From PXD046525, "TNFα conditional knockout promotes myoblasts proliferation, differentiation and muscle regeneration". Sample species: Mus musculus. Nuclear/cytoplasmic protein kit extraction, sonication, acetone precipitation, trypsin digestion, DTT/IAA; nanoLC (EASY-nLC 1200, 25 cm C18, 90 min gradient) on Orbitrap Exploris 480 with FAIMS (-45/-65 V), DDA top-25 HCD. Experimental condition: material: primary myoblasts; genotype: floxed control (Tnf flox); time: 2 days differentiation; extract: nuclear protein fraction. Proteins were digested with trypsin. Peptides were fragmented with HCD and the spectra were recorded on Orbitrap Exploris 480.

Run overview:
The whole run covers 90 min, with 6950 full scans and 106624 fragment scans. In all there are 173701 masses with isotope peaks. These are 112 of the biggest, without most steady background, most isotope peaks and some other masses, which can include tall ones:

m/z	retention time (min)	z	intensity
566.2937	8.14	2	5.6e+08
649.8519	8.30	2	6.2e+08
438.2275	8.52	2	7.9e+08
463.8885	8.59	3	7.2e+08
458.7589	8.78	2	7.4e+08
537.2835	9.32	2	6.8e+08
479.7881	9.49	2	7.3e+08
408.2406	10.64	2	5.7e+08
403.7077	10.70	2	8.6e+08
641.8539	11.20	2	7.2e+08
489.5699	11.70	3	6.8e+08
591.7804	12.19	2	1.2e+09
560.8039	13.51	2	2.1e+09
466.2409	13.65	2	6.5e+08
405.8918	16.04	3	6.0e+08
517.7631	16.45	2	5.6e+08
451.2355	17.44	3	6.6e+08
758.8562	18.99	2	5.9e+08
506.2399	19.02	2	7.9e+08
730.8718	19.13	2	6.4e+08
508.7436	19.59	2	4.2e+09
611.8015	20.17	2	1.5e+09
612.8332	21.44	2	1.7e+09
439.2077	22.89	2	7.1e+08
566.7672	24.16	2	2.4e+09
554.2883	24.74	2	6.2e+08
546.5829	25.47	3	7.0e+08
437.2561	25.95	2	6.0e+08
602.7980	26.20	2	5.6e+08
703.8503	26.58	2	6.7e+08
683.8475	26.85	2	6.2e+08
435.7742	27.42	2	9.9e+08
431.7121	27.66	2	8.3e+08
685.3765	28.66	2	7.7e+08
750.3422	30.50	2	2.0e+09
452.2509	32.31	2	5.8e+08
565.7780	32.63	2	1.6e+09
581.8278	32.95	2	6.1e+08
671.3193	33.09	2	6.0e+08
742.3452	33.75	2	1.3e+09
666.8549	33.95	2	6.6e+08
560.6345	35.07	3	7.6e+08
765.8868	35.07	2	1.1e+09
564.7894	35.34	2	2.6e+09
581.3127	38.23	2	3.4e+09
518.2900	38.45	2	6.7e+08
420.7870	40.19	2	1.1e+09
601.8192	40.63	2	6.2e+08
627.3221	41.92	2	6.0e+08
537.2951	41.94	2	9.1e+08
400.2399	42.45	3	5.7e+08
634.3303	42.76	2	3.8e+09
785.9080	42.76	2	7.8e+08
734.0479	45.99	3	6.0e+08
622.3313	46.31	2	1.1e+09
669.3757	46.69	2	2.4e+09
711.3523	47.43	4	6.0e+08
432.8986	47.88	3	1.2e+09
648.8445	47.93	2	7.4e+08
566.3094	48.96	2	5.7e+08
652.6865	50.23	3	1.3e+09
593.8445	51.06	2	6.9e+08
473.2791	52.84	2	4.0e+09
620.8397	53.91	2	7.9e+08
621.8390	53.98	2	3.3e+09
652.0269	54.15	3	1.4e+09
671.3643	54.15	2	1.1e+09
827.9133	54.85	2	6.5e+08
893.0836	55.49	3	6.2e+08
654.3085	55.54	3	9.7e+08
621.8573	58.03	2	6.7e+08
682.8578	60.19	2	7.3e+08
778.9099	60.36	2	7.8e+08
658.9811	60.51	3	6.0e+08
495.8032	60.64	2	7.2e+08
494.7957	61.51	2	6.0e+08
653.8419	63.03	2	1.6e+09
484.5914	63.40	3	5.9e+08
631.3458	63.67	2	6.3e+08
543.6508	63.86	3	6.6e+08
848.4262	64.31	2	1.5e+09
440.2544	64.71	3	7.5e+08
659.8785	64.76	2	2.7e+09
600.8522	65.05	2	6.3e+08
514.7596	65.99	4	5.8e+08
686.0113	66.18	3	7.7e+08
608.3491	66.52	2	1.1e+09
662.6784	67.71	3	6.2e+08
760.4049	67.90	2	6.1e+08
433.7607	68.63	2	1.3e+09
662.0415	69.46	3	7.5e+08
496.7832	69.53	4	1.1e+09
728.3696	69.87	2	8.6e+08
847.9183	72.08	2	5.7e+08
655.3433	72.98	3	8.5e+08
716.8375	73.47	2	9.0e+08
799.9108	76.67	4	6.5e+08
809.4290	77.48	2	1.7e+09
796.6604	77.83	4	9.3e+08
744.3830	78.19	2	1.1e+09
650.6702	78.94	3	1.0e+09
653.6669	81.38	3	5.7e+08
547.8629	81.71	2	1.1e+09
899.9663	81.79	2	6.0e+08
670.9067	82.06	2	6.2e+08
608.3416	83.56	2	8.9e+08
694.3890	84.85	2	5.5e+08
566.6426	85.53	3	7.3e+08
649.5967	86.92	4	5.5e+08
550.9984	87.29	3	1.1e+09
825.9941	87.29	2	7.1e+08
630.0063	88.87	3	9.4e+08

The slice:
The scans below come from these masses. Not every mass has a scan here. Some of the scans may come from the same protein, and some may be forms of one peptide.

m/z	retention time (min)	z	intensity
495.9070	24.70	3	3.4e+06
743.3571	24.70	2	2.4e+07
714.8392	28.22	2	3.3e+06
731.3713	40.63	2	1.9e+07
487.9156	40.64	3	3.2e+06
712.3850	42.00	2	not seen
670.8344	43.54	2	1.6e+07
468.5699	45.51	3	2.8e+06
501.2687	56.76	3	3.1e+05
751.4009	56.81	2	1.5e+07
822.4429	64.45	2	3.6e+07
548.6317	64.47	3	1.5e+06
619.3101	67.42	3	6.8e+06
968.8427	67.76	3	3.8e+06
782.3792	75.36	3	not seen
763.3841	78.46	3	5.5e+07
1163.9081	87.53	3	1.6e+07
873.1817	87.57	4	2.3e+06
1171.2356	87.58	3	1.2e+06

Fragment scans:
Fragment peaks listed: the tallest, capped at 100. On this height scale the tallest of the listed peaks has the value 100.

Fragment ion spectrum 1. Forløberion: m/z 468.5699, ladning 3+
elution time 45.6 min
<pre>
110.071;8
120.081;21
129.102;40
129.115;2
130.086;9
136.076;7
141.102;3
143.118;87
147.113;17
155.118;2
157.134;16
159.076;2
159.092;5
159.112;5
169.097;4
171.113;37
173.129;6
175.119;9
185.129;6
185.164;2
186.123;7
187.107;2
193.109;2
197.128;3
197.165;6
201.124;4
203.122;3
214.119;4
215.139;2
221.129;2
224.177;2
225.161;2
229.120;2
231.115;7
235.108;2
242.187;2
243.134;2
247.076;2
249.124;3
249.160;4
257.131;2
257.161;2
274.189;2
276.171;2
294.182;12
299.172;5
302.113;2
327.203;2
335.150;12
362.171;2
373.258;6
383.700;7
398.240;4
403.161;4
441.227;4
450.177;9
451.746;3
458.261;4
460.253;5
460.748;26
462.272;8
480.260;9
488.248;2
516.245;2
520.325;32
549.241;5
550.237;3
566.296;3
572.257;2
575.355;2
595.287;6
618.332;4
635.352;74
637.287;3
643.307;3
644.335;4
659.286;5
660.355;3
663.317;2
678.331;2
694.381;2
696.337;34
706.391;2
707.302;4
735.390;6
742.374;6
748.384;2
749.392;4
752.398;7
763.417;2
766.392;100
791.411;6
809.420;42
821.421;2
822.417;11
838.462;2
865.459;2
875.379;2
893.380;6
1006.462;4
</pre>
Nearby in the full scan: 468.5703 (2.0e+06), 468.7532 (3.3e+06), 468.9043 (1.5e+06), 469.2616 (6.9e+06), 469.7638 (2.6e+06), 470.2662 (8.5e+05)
Annotation:
- y1, 175.119
- y2, 335.150
- y3, 450.177
- y4, 549.241
- y8, 893.380
- y9, 1006.462
- b2, 185.129
- b3, 299.172
- b4, 398.240
- a2, 157.134
- imm(R), 129.115
Rank 1: AINVLGEASVDC(cam)R
Probability: 90%
Likely co-fragmented peptide: KLTDWFK, charge 2, m/z 469.26; its peaks: y1 147.113, b2 242.187, y2 294.182, b4 458.261, y3 480.260, y4 595.287, y5 696.337, b6 791.411, y6 809.420

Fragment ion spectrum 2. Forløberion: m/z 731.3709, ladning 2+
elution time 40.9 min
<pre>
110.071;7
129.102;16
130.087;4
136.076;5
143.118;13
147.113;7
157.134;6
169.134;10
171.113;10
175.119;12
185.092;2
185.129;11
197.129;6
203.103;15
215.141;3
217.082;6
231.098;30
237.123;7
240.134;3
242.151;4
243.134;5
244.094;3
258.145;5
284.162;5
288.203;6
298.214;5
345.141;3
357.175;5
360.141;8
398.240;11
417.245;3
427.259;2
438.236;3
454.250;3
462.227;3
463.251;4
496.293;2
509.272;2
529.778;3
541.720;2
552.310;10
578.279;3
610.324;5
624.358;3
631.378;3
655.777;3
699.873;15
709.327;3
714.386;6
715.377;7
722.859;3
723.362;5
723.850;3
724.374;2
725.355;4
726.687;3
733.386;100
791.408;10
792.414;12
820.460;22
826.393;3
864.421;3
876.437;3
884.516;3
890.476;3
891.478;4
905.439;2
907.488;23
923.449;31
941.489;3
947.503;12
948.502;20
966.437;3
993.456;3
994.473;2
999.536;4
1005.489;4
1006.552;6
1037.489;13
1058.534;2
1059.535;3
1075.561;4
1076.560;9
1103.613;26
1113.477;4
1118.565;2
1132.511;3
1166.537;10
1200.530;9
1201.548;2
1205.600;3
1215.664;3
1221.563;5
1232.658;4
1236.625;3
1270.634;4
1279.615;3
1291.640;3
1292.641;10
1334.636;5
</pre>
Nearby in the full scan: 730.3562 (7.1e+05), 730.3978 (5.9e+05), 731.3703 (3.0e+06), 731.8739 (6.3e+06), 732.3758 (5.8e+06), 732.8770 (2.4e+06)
Annotation:
- y1, 175.119
- y2, 288.203
- y3, 417.245
- y5, 631.378
- y6, 791.408
- y7, 890.476
- y8, 947.503
- y9, 1075.561
- y11, 1291.640
- b2, 171.113
- b3, 258.145
- y9-NH3, 1058.534
- b3-H2O, 240.134
- a2, 143.118
- precursor-NH3(2+), 722.859
- y9-NH3 isotope, 1059.535
Rank 1: AVSEQGVC(cam)TLEIR
Probability: 90%

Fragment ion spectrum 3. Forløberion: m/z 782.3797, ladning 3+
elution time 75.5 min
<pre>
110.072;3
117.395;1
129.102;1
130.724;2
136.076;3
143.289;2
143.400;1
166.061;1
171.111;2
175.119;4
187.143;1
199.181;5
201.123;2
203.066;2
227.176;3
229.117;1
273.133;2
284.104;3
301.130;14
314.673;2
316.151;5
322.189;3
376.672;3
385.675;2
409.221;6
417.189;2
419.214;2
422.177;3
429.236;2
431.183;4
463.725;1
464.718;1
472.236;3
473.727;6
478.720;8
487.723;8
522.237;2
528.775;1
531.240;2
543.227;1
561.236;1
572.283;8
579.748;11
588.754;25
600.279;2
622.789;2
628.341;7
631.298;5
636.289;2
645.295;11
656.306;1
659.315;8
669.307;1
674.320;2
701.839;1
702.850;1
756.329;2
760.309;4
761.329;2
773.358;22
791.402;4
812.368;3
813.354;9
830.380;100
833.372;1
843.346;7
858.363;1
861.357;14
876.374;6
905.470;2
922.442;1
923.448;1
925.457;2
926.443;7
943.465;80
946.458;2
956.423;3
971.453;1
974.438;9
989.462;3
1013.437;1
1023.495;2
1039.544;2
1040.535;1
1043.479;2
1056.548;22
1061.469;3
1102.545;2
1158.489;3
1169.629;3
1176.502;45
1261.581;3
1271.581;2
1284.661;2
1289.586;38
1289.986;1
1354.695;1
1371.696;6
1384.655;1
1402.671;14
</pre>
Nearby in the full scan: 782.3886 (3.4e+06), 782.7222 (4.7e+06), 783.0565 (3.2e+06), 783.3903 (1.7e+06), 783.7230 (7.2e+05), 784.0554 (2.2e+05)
Annotation:
- y1, 175.119
- y2, 322.189
- y3, 409.221
- y4, 572.283
- y5, 659.315
- y6, 773.358
- y7, 830.380
- y8, 943.465
- y8(2+), 472.236
- y9, 1056.548
- y9(2+), 528.775
- y10, 1169.629
- y11, 1284.661
- y12, 1371.696
- b2, 301.130
- b5, 600.279
- b6, 760.309
- b7, 861.357
- b7(2+), 431.183
- b8, 974.438
- b8(2+), 487.723
- b9, 1061.469
- b9(2+), 531.240
- b10, 1176.502
- b10(2+), 588.754
- b11, 1289.586
- b11(2+), 645.295
- b12, 1402.671
- b12(2+), 701.839
- y6-NH3, 756.329
- y7-H2O, 812.368
- y7-NH3, 813.354
- y8-H2O, 925.457
- y8-NH3, 926.443
- y8-NH3(2+), 463.725
- b7-H2O, 843.346
- b7-H2O(2+), 422.177
- b8-H2O, 956.423
- b8-H2O(2+), 478.720
- b9-H2O(2+), 522.237
- b10-H2O, 1158.489
- b10-H2O(2+), 579.748
- b11-H2O, 1271.581
- b11-H2O(2+), 636.289
- b12-H2O, 1384.655
- a2, 273.133
- int IG, 171.111
- int LI-CO, 199.181
- int IS, 201.123
- int SD, 203.066
- int LI, 227.176
- int DL, 229.117
- int ISD, 316.151
- int ISDL, 429.236
- int PTTC(cam)T, 561.236
- int PTTC(cam)TI, 674.320
- imm(H), 110.072
- imm(Y), 136.076
Rank 1: YHPTTC(cam)TISDLIIGNSYSFR
Probability: 99%

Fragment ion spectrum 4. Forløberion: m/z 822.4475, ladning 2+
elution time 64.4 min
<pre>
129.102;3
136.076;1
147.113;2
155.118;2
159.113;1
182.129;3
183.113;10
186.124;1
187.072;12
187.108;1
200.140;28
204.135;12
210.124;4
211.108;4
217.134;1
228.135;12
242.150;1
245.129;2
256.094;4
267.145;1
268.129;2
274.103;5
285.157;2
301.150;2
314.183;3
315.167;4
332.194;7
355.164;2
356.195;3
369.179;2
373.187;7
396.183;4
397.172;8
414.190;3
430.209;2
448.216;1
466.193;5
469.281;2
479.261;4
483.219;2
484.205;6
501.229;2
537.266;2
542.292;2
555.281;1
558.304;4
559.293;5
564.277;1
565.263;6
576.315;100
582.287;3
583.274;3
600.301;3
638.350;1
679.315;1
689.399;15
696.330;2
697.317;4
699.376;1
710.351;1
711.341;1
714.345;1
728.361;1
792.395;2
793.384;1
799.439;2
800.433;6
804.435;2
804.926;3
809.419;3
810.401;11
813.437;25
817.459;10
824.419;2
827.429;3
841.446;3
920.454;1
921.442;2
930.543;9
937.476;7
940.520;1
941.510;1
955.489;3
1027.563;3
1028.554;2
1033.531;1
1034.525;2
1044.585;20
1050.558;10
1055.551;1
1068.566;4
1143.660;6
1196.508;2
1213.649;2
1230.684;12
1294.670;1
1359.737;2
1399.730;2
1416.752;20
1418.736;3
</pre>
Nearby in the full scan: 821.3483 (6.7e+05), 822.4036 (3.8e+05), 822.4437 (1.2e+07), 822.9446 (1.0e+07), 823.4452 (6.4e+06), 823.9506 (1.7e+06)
Annotation:
- y1, 147.113
- y2, 204.135
- y3, 332.194
- y4, 479.261
- y5, 576.315
- y6, 689.399
- y7, 817.459
- y8, 930.543
- y9, 1044.585
- y10, 1143.660
- y11, 1230.684
- y12, 1359.737
- y13, 1416.752
- b2, 228.135
- b3, 285.157
- b5, 501.229
- b6, 600.301
- b7, 714.345
- b8, 827.429
- b9, 955.489
- b10, 1068.566
- y1-H2O, 129.102
- y2-H2O, 186.124
- y2-NH3, 187.108
- y3-H2O, 314.183
- y3-NH3, 315.167
- y5-NH3, 559.293
- y7-NH3, 800.433
- y9-NH3, 1027.563
- y11-NH3, 1213.649
- y13-NH3, 1399.730
- b2-H2O, 210.124
- b2-NH3, 211.108
- b3-H2O, 267.145
- b3-NH3, 268.129
- b4-NH3, 397.172
- b5-H2O, 483.219
- b5-NH3, 484.205
- b6-H2O, 582.287
- b6-NH3, 583.274
- b7-H2O, 696.330
- b7-NH3, 697.317
- b8-H2O, 809.419
- b8-NH3, 810.401
- b9-H2O, 937.476
- b10-H2O, 1050.558
- b12-H2O, 1294.670
- a2, 200.140
- precursor-H2O(2+), 813.437
- int GE, 187.072
- int PF-CO, 217.134
- int LQ, 242.150
- int PF, 245.129
- int GES-H2O, 256.094
- int GES, 274.103
- int SVN, 301.150
- int NLQ, 356.195
- int PFQ, 373.187
- int PFQG, 430.209
- int NLQI, 469.281
Rank 1: QVGESVNLQIPFQGK
Probability: 99%

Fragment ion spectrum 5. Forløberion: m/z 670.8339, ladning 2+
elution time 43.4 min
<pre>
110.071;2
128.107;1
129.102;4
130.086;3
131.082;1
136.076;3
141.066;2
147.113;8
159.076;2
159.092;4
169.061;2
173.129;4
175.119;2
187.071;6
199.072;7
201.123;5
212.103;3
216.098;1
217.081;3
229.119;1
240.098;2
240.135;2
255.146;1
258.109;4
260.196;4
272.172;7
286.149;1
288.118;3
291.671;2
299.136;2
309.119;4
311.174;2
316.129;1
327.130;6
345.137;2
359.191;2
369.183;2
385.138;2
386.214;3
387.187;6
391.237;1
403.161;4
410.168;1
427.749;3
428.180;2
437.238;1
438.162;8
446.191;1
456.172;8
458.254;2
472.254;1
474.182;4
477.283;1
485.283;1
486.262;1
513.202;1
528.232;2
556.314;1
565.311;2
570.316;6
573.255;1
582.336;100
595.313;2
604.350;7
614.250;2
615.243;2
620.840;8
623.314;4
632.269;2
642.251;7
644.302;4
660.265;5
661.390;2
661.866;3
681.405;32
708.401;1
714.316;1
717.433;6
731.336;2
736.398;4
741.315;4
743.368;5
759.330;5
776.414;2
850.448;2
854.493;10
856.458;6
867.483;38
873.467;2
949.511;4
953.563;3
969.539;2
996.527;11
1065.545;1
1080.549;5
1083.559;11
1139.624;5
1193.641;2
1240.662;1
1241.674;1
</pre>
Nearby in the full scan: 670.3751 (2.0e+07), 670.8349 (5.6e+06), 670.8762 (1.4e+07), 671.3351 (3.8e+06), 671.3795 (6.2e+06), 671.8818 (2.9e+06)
Annotation:
- y1, 175.119
- y2, 272.172
- y3, 386.214
- y4, 485.283
- y5, 582.336
- y6, 681.405
- y7, 867.483
- y8, 996.527
- y9, 1083.559
- b2, 187.071
- b3, 258.109
- b4, 345.137
- b5, 474.182
- b6, 660.265
- b7, 759.330
- y2-NH3, 255.146
- y5-NH3, 565.311
- y9-H2O, 1065.545
- b2-H2O, 169.061
- b3-H2O, 240.098
- b4-H2O, 327.130
- b5-H2O, 456.172
- b6-H2O, 642.251
- b7-H2O, 741.315
- a2, 159.076
- a5, 446.191
- a6, 632.269
- a7, 731.336
- int SE-H2O, 199.072
- int NP, 212.103
- int GAS, 216.098
- int SE, 217.081
- int ASE, 288.118
- int PVN, 311.174
- int EW, 316.129
- int SEW, 403.161
- imm(W), 159.092
Rank 1: EGASEWVPVNPR
Probability: 99%

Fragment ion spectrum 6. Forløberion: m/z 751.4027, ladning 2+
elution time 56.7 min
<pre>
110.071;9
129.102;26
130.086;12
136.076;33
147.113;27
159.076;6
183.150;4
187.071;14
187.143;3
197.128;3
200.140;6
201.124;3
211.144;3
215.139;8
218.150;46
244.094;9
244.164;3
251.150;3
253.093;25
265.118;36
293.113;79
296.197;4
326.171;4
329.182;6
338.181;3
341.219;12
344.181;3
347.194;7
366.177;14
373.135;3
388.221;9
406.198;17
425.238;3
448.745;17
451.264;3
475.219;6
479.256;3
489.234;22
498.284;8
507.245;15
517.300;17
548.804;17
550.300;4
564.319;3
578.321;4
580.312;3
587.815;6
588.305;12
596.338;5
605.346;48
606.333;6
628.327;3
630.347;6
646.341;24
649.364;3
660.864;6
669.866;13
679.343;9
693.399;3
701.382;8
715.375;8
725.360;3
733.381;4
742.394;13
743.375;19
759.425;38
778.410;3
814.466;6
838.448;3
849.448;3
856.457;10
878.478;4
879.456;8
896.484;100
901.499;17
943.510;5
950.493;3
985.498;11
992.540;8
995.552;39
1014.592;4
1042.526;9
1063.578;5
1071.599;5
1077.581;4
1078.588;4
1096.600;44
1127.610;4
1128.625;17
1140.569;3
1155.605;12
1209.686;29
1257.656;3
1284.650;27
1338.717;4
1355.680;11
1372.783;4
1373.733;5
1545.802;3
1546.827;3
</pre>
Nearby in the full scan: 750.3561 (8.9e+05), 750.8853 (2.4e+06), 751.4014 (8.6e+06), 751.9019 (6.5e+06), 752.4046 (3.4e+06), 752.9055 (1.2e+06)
Annotation:
- y1, 147.113
- y2, 218.150
- y3, 347.194
- y5, 517.300
- y6, 646.341
- y7, 759.425
- y8, 896.484
- y8(2+), 448.745
- y9, 995.552
- y9(2+), 498.284
- y10, 1096.600
- y10(2+), 548.804
- y11, 1209.686
- y11(2+), 605.346
- y12, 1338.717
- y12(2+), 669.866
- b2, 293.113
- b3, 406.198
- b4, 507.245
- b6, 743.375
- b7, 856.457
- b8, 985.498
- b9, 1042.526
- b10, 1155.605
- b11, 1284.650
- b12, 1355.680
- y1-H2O, 129.102
- y1-NH3, 130.086
- y2-H2O, 200.140
- y2-NH3, 201.124
- y3-H2O, 329.182
- y6-H2O, 628.327
- y8-H2O, 878.478
- y8-NH3, 879.456
- y10-H2O, 1078.588
- y11-H2O(2+), 596.338
- y12-H2O(2+), 660.864
- b4-H2O, 489.234
- b5-H2O, 588.305
- b6-H2O, 725.360
- b7-H2O, 838.448
- a2, 265.118
- a6, 715.375
- a10, 1127.610
- precursor-H2O(2+), 742.394
- int LT-CO, 187.143
- int LT-H2O, 197.128
- int LT, 215.139
- int HL, 251.150
- int ELT-H2O, 326.171
- int TVH, 338.181
- int ELT, 344.181
- int LTVH, 451.264
- imm(H), 110.071
- imm(Y), 136.076
Rank 1: YELTVHLEGLEAK
Probability: 99%
Likely co-fragmented peptide: DAGEGGLSLAIEGPSK, charge 2, m/z 750.88; its peaks: b2 187.071, b3 244.094, b4 373.135, y4 388.221, y6 630.347, y7 701.382, y8 814.466, y9 901.499, y11 1071.599, y12 1128.625

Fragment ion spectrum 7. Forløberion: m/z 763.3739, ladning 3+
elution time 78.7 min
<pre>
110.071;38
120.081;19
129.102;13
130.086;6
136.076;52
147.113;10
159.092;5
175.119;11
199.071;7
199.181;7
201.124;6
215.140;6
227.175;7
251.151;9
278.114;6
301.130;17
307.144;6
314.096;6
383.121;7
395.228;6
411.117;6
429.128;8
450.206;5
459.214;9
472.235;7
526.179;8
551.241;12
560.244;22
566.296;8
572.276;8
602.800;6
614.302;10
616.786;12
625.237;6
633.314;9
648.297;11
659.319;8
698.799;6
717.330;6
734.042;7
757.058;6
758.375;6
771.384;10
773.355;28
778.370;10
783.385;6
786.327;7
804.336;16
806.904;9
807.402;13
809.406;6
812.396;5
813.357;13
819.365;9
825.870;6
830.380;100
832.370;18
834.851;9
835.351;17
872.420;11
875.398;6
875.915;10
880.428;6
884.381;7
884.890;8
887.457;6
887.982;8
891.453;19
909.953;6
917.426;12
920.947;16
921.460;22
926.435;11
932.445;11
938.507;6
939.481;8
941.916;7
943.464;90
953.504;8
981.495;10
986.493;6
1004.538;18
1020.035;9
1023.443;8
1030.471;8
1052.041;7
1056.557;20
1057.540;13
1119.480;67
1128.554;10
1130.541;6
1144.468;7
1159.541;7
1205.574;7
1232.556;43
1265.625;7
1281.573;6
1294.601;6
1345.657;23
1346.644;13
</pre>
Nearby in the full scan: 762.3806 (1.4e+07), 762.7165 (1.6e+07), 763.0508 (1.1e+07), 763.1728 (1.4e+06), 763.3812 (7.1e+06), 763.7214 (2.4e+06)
Relative to scan 3, this peptide measures about 57.02 Da lighter. Recurring here: that scan's b2, y1, y5, y6, y7, y8, y8(2+) and y9. Shifted by that mass, divided by the ion's charge: that scan's b7 to 804.336, b8 to 917.426, b8(2+) to 459.214, b10 to 1119.480, b10(2+) to 560.244.
Annotation:
- y1, 175.119
- y5, 659.319
- y6, 773.355
- y7, 830.380
- y8, 943.464
- y8(2+), 472.235
- y9, 1056.557
- b2, 301.130
- b7, 804.336
- b8, 917.426
- b8(2+), 459.214
- b10, 1119.480
- b10(2+), 560.244
- b11, 1232.556
- b11(2+), 616.786
- b12, 1345.657
- b14(2+), 758.375
- y7-NH3, 813.357
- y8-NH3, 926.435
- b7-H2O, 786.327
- b8-H2O(2+), 450.206
- b10-H2O(2+), 551.241
- int LI-CO, 199.181
- int IS, 201.124
- int TI, 215.140
- int LI, 227.175
- imm(H), 110.071
- imm(F), 120.081
- imm(Y), 136.076
Rank 1: YHPTTCTISDLIIGNSYSFR
Probability: 99%

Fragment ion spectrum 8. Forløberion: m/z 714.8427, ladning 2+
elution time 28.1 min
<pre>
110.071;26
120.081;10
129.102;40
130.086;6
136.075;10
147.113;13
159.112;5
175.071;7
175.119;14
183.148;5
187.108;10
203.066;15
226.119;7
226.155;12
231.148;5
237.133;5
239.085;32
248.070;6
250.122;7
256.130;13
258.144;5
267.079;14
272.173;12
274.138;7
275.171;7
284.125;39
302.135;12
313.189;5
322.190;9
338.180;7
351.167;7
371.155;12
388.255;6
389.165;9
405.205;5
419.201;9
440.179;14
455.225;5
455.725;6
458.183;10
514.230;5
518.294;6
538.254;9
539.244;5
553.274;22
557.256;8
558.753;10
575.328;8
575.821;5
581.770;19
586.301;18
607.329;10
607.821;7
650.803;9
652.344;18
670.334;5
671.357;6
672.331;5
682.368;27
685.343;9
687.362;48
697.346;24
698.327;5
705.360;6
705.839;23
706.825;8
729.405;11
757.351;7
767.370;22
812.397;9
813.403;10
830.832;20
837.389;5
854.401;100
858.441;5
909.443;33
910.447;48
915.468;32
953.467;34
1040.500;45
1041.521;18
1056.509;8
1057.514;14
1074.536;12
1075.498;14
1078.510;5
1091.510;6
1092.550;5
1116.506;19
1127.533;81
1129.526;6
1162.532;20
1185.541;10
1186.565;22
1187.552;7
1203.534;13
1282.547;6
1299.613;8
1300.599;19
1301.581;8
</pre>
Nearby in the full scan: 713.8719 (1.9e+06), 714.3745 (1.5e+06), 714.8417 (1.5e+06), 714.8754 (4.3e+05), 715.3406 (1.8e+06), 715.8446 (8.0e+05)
Annotation:
- y1, 147.113
- y2, 250.122
- y3, 351.167
- y4, 514.230
- y6, 670.334
- y7, 757.351
- y10, 1116.506
- y10(2+), 558.753
- y11, 1203.534
- y12, 1300.599
- y12(2+), 650.803
- b2, 226.155
- b3, 313.189
- b6, 672.331
- b9, 915.468
- b10, 1078.510
- y1-H2O, 129.102
- y1-NH3, 130.086
- y11-H2O, 1185.541
- b11-NH3, 1162.532
- b11-NH3(2+), 581.770
- precursor-H2O(2+), 705.839
- imm(F), 120.081
- imm(Y), 136.075
Rank 1: KPSPFDSGVYTCK
Probability: 99%

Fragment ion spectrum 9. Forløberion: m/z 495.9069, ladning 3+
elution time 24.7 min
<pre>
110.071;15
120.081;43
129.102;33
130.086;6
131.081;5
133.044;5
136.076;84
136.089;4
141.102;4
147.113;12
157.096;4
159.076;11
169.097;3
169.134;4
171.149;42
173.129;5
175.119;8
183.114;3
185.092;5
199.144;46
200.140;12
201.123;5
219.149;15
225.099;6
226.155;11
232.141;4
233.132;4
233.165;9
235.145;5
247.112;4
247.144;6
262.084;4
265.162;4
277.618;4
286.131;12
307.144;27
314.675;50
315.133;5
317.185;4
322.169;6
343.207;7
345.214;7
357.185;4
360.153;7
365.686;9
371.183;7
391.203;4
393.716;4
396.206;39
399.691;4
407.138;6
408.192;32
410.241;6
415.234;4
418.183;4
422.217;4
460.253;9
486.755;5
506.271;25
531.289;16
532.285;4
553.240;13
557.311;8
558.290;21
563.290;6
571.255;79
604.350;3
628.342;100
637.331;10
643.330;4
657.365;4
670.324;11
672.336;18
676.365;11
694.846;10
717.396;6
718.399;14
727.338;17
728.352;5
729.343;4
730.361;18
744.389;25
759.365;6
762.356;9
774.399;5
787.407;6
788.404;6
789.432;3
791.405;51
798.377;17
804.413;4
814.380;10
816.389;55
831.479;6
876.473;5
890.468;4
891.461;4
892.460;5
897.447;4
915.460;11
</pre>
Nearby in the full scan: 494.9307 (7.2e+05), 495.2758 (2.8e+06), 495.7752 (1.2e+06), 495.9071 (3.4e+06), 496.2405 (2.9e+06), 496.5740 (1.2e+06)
Relative to scan 8, this peptide measures about 57.03 Da heavier. The peaks in common include scan 8's b2, b6, b9 and y1. Shifted by that mass: that scan's y2 to 307.144, y3 to 408.192, y4 to 571.255, y7 to 814.380.
Annotation:
- y1, 147.113
- y2, 307.144
- y3, 408.192
- y4, 571.255
- y4(2+), 286.131
- y5, 670.324
- y6, 727.338
- y7, 814.380
- b2, 226.155
- b3(2+), 157.096
- b4, 410.241
- b5, 557.311
- b6, 672.336
- b7, 759.365
- b8, 816.389
- b9, 915.460
- y1-H2O, 129.102
- y1-NH3, 130.086
- y4-H2O, 553.240
- y4-NH3(2+), 277.618
- b7-H2O(2+), 371.183
- b8-H2O, 798.377
- b8-H2O(2+), 399.691
- b9-H2O, 897.447
- int PFD, 360.153
- imm(F), 120.081
- imm(C(cam)), 133.044
- imm(Y), 136.076
Rank 1: KPSPFDSGVYTC(cam)K
Probability: 99%
Likely co-fragmented peptide: VVYPAVEGR, charge 2, m/z 495.28; its peaks: y1 175.119, b2 199.144, y2 232.141, y4 460.253, y5 531.289, y6 628.342, y7 791.405

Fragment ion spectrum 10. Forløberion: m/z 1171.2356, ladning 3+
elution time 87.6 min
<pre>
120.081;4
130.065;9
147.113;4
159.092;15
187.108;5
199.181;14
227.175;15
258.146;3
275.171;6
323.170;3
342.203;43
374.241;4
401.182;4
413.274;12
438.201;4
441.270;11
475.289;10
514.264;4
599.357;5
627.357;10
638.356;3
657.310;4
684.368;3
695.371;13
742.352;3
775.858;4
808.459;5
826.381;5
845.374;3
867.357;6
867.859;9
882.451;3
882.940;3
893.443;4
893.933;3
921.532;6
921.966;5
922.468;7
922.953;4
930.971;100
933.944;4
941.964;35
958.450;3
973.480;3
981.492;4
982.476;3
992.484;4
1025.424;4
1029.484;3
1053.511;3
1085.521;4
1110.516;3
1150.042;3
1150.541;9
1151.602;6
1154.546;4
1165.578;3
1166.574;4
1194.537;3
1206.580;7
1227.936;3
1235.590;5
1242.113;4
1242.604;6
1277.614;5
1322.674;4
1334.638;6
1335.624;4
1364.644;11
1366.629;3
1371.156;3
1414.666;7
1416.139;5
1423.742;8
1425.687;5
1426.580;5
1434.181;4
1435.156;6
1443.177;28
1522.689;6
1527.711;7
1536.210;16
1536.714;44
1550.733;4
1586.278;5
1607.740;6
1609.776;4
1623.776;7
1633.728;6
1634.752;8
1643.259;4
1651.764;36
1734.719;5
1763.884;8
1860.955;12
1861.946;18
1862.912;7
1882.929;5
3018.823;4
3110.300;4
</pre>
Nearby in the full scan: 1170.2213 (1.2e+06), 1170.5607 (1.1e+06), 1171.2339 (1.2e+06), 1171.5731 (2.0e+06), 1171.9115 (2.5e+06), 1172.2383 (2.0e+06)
Annotation:
- y1, 147.113
- y2, 275.171
- y3, 374.241
- y4, 475.289
- y5, 638.356
- y6, 695.371
- y7, 808.459
- y8, 921.532
- y12, 1322.674
- y13, 1423.742
- y16, 1763.884
- y16(2+), 882.451
- y17, 1860.955
- y17(2+), 930.971
- y18(2+), 981.492
- y20(2+), 1150.042
- y21(2+), 1206.580
- y22(2+), 1242.113
- y23(2+), 1277.614
- y24(2+), 1334.638
- y25(2+), 1414.666
- y26(2+), 1443.177
- y27(2+), 1536.210
- y29(2+), 1643.259
- b2, 227.175
- b3, 342.203
- b4, 441.270
- b5, 627.357
- b6, 684.368
- b8, 958.450
- b9, 1029.484
- b12, 1364.644
- b13, 1550.733
- b14, 1651.764
- y2-NH3, 258.146
- y17-H2O(2+), 921.966
- y17-NH3(2+), 922.468
- y26-H2O(2+), 1434.181
- y27-NH3(2+), 1527.711
- b7-H2O, 826.381
- b14-H2O, 1633.728
- b14-NH3, 1634.752
- a2, 199.181
- a4, 413.274
- a5, 599.357
- precursor-NH3(3+), 1165.578
- int PPQ, 323.170
- int DVW, 401.182
- int PPQD, 438.201
- int LDVW, 514.264
- imm(W), 159.092
- y27(2+) isotope, 1536.714
- y17 isotope, 1861.946
Rank 1: LLDVWGC(cam)NAALEWTPPQDTGNTELLGYTVQK and a sodium ion in place of a proton (+21.982 Da), position not fixed by the fragments
Probability: 90%

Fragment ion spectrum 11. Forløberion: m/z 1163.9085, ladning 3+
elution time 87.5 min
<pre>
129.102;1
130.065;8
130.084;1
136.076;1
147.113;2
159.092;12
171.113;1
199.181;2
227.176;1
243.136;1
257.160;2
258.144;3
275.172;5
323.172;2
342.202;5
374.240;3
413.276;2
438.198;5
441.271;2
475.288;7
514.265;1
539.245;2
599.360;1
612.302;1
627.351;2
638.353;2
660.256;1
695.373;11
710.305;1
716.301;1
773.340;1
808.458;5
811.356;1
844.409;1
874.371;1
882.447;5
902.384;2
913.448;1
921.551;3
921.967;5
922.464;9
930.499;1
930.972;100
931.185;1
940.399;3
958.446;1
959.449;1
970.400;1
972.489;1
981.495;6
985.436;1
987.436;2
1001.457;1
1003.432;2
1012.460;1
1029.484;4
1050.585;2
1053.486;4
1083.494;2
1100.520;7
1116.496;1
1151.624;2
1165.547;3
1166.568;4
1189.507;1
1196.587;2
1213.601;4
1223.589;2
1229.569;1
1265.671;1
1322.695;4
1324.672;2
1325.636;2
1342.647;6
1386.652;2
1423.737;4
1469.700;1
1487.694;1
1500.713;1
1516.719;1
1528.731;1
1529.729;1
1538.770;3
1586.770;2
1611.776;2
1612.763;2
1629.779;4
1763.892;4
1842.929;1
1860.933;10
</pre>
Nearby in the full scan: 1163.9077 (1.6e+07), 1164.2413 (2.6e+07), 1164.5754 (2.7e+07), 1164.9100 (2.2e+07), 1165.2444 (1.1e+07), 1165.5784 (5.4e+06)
Relative to scan 10, this peptide measures about 21.98 Da lighter. Shared peaks include that scan's y7, y12, y13, y16, y16(2+), y17, y17(2+) and y18(2+). Shifted by that mass: that scan's b12 to 1342.647, b13 to 1528.731, b14 to 1629.779.
Annotation:
- y1, 147.113
- y2, 275.172
- y3, 374.240
- y4, 475.288
- y5, 638.353
- y6, 695.373
- y7, 808.458
- y9, 1050.585
- y10, 1151.624
- y11, 1265.671
- y12, 1322.695
- y13, 1423.737
- y14, 1538.770
- y16, 1763.892
- y16(2+), 882.447
- y17, 1860.933
- y17(2+), 930.972
- y18(2+), 981.495
- b2, 227.176
- b3, 342.202
- b4, 441.271
- b5, 627.351
- b7, 844.409
- b8, 958.446
- b9, 1029.484
- b10, 1100.520
- b11, 1213.601
- b12, 1342.647
- b13, 1528.731
- b14, 1629.779
- y1-H2O, 129.102
- y1-NH3, 130.084
- y2-H2O, 257.160
- y2-NH3, 258.144
- y17-H2O, 1842.929
- y17-H2O(2+), 921.967
- y17-NH3(2+), 922.464
- y18-H2O(2+), 972.489
- y27-NH3(2+), 1516.719
- b9-NH3, 1012.460
- b10-NH3, 1083.494
- b11-NH3, 1196.587
- b14-H2O, 1611.776
- a2, 199.181
- a4, 413.276
- a5, 599.360
- int LG, 171.113
- int LE, 243.136
- int PPQ, 323.172
- int PPQD, 438.198
- int LDVW, 514.265
- int PPQDT, 539.245
- imm(Y), 136.076
- imm(W), 159.092
- b8 isotope, 959.449
- b13 isotope, 1529.729
Rank 1: LLDVWGC(cam)NAALEWTPPQDTGNTELLGYTVQK
Probability: 99%

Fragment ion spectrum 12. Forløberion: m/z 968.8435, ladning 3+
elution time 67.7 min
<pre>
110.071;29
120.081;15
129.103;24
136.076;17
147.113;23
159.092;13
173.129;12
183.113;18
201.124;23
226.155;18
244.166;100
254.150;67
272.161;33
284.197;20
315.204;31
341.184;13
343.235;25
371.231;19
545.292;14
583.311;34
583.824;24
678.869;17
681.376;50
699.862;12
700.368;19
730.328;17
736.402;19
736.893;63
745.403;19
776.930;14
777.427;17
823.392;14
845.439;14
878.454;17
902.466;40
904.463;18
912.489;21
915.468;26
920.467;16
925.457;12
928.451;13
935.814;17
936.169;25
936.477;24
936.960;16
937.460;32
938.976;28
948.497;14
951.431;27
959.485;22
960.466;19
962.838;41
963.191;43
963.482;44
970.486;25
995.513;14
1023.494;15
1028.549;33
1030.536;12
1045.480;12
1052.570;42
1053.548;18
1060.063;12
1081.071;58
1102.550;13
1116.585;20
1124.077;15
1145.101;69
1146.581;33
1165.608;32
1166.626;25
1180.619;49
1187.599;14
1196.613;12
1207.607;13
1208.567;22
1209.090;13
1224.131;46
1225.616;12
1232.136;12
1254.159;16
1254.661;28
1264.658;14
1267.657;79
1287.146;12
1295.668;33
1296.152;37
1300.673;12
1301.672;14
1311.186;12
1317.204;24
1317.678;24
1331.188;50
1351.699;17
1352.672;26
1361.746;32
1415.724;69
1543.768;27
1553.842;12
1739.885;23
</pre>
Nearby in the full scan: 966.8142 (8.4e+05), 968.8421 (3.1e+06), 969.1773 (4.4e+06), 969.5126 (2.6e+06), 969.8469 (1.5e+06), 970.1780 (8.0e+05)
Annotation: nothing assigned
Rank 1: not identified

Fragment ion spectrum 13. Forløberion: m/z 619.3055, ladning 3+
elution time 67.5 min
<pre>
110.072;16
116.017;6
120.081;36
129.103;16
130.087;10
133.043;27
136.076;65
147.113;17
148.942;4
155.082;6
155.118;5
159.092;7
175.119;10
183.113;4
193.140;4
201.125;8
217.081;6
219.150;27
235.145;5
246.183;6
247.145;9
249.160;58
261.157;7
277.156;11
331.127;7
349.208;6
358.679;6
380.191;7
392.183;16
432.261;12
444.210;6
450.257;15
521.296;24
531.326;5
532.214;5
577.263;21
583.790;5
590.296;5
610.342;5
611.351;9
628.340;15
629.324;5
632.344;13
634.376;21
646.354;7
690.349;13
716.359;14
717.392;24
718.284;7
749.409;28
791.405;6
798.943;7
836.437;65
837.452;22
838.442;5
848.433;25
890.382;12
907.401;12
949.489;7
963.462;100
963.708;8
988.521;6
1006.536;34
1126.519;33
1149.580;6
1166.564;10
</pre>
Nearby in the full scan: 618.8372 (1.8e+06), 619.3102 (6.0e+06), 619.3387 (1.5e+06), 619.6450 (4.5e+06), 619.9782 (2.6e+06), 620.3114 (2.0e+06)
Annotation:
- y1, 147.113
- y3, 349.208
- y4, 450.257
- y5, 521.296
- y6, 634.376
- y7, 749.409
- y8, 836.437
- y10, 1006.536
- y11, 1166.564
- y11(2+), 583.790
- b2, 247.145
- b5, 577.263
- b6, 690.349
- b8, 907.401
- y1-H2O, 129.103
- y1-NH3, 130.087
- y10-H2O, 988.521
- b8-NH3, 890.382
- a2, 219.150
- int SEN, 331.127
- int SENL, 444.210
- imm(F), 120.081
- imm(C(cam)), 133.043
Rank 1: VFSENLC(cam)GLSDLATTTK
Probability: 90%

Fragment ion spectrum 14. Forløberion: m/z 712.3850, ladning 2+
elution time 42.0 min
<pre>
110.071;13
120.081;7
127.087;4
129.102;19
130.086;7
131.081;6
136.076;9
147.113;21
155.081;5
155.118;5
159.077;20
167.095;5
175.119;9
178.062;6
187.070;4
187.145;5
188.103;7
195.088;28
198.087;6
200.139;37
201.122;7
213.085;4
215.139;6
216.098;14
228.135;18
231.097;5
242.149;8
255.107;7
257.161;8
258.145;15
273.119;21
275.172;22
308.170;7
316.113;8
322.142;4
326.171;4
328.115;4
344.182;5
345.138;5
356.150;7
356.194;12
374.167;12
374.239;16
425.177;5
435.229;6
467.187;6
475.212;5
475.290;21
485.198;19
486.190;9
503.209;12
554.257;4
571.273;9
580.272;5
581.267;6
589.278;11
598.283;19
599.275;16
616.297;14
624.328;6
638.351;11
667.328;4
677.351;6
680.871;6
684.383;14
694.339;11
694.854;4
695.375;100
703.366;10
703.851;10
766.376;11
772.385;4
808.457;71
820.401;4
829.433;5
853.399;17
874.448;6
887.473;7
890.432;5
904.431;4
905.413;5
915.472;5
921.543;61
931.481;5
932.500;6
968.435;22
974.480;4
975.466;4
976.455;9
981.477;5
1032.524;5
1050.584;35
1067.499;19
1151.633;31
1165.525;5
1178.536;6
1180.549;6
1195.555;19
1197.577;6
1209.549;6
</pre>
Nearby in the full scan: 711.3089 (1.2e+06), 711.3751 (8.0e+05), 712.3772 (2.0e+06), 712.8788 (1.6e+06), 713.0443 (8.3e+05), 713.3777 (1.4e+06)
Against scan 11, the neutral mass is about 2065.95 Da lighter. The peaks in common include that scan's y2, y3, y4, y5, y6, y7, y9 and y10.
Annotation:
- y1, 147.113
- y2, 275.172
- y3, 374.239
- y4, 475.290
- y5, 638.351
- y6, 695.375
- y7, 808.457
- y8, 921.543
- y9, 1050.584
- y10, 1151.633
- b2, 159.077
- b3, 273.119
- b4, 374.167
- b5, 503.209
- b6, 616.297
- y1-H2O, 129.102
- y1-NH3, 130.086
- y2-H2O, 257.161
- y2-NH3, 258.145
- b3-H2O, 255.107
- b5-H2O, 485.198
- b6-H2O, 598.283
- a2, 131.081
- a5, 475.212
- precursor-H2O(2+), 703.366
- int NT-CO, 188.103
- int NT-H2O, 198.087
- int VQ-CO, 200.139
- int TV, 201.122
- int TE-H2O, 213.085
- int NT, 216.098
- int VQ, 228.135
- int TE, 231.097
- int GYT, 322.142
- int TEL-H2O, 326.171
- int TEL, 344.182
- imm(Y), 136.076
Rank 1: TGNTELLGYTVQK
Probability: 90%

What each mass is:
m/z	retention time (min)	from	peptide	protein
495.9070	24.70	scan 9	KPSPFDSGVYTC(cam)K	Mybph
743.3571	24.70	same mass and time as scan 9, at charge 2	KPSPFDSGVYTC(cam)K	Mybph
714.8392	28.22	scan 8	KPSPFDSGVYTCK	Mybph
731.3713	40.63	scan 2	AVSEQGVC(cam)TLEIR	Mybph
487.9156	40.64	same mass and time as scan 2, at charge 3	AVSEQGVC(cam)TLEIR	Mybph
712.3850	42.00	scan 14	TGNTELLGYTVQK	Mybph
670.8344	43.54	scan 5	EGASEWVPVNPR	Mybph
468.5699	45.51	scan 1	AINVLGEASVDC(cam)R	Mybph
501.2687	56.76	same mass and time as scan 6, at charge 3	YELTVHLEGLEAK	Mybph
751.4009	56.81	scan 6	YELTVHLEGLEAK	Mybph
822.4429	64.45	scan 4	QVGESVNLQIPFQGK	Mybph
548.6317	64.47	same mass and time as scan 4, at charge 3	QVGESVNLQIPFQGK	Mybph
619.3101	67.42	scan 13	VFSENLC(cam)GLSDLATTTK	Mybph
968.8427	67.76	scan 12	unknown	-
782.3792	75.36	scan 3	YHPTTC(cam)TISDLIIGNSYSFR	Mybph
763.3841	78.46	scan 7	YHPTTCTISDLIIGNSYSFR	Mybph
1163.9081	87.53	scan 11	LLDVWGC(cam)NAALEWTPPQDTGNTELLGYTVQK	Mybph
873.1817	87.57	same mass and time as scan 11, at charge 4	LLDVWGC(cam)NAALEWTPPQDTGNTELLGYTVQK	Mybph
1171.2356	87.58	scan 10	LLDVWGC(cam)NAALEWTPPQDTGNTELLGYTVQK with a sodium ion in place of a proton (+21.982 Da); the site is not settled	Mybph

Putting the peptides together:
- Scans 1, 2, 3, 4, 5, 6, 7, 8, 9, 10, 11, 13 and 14: 10 peptides of Myosin-binding protein H (Mybph, P70402). These scans cover residues 118-129, 193-207, 250-262, 281-311, 326-362 and 436-474 of its 483 residues.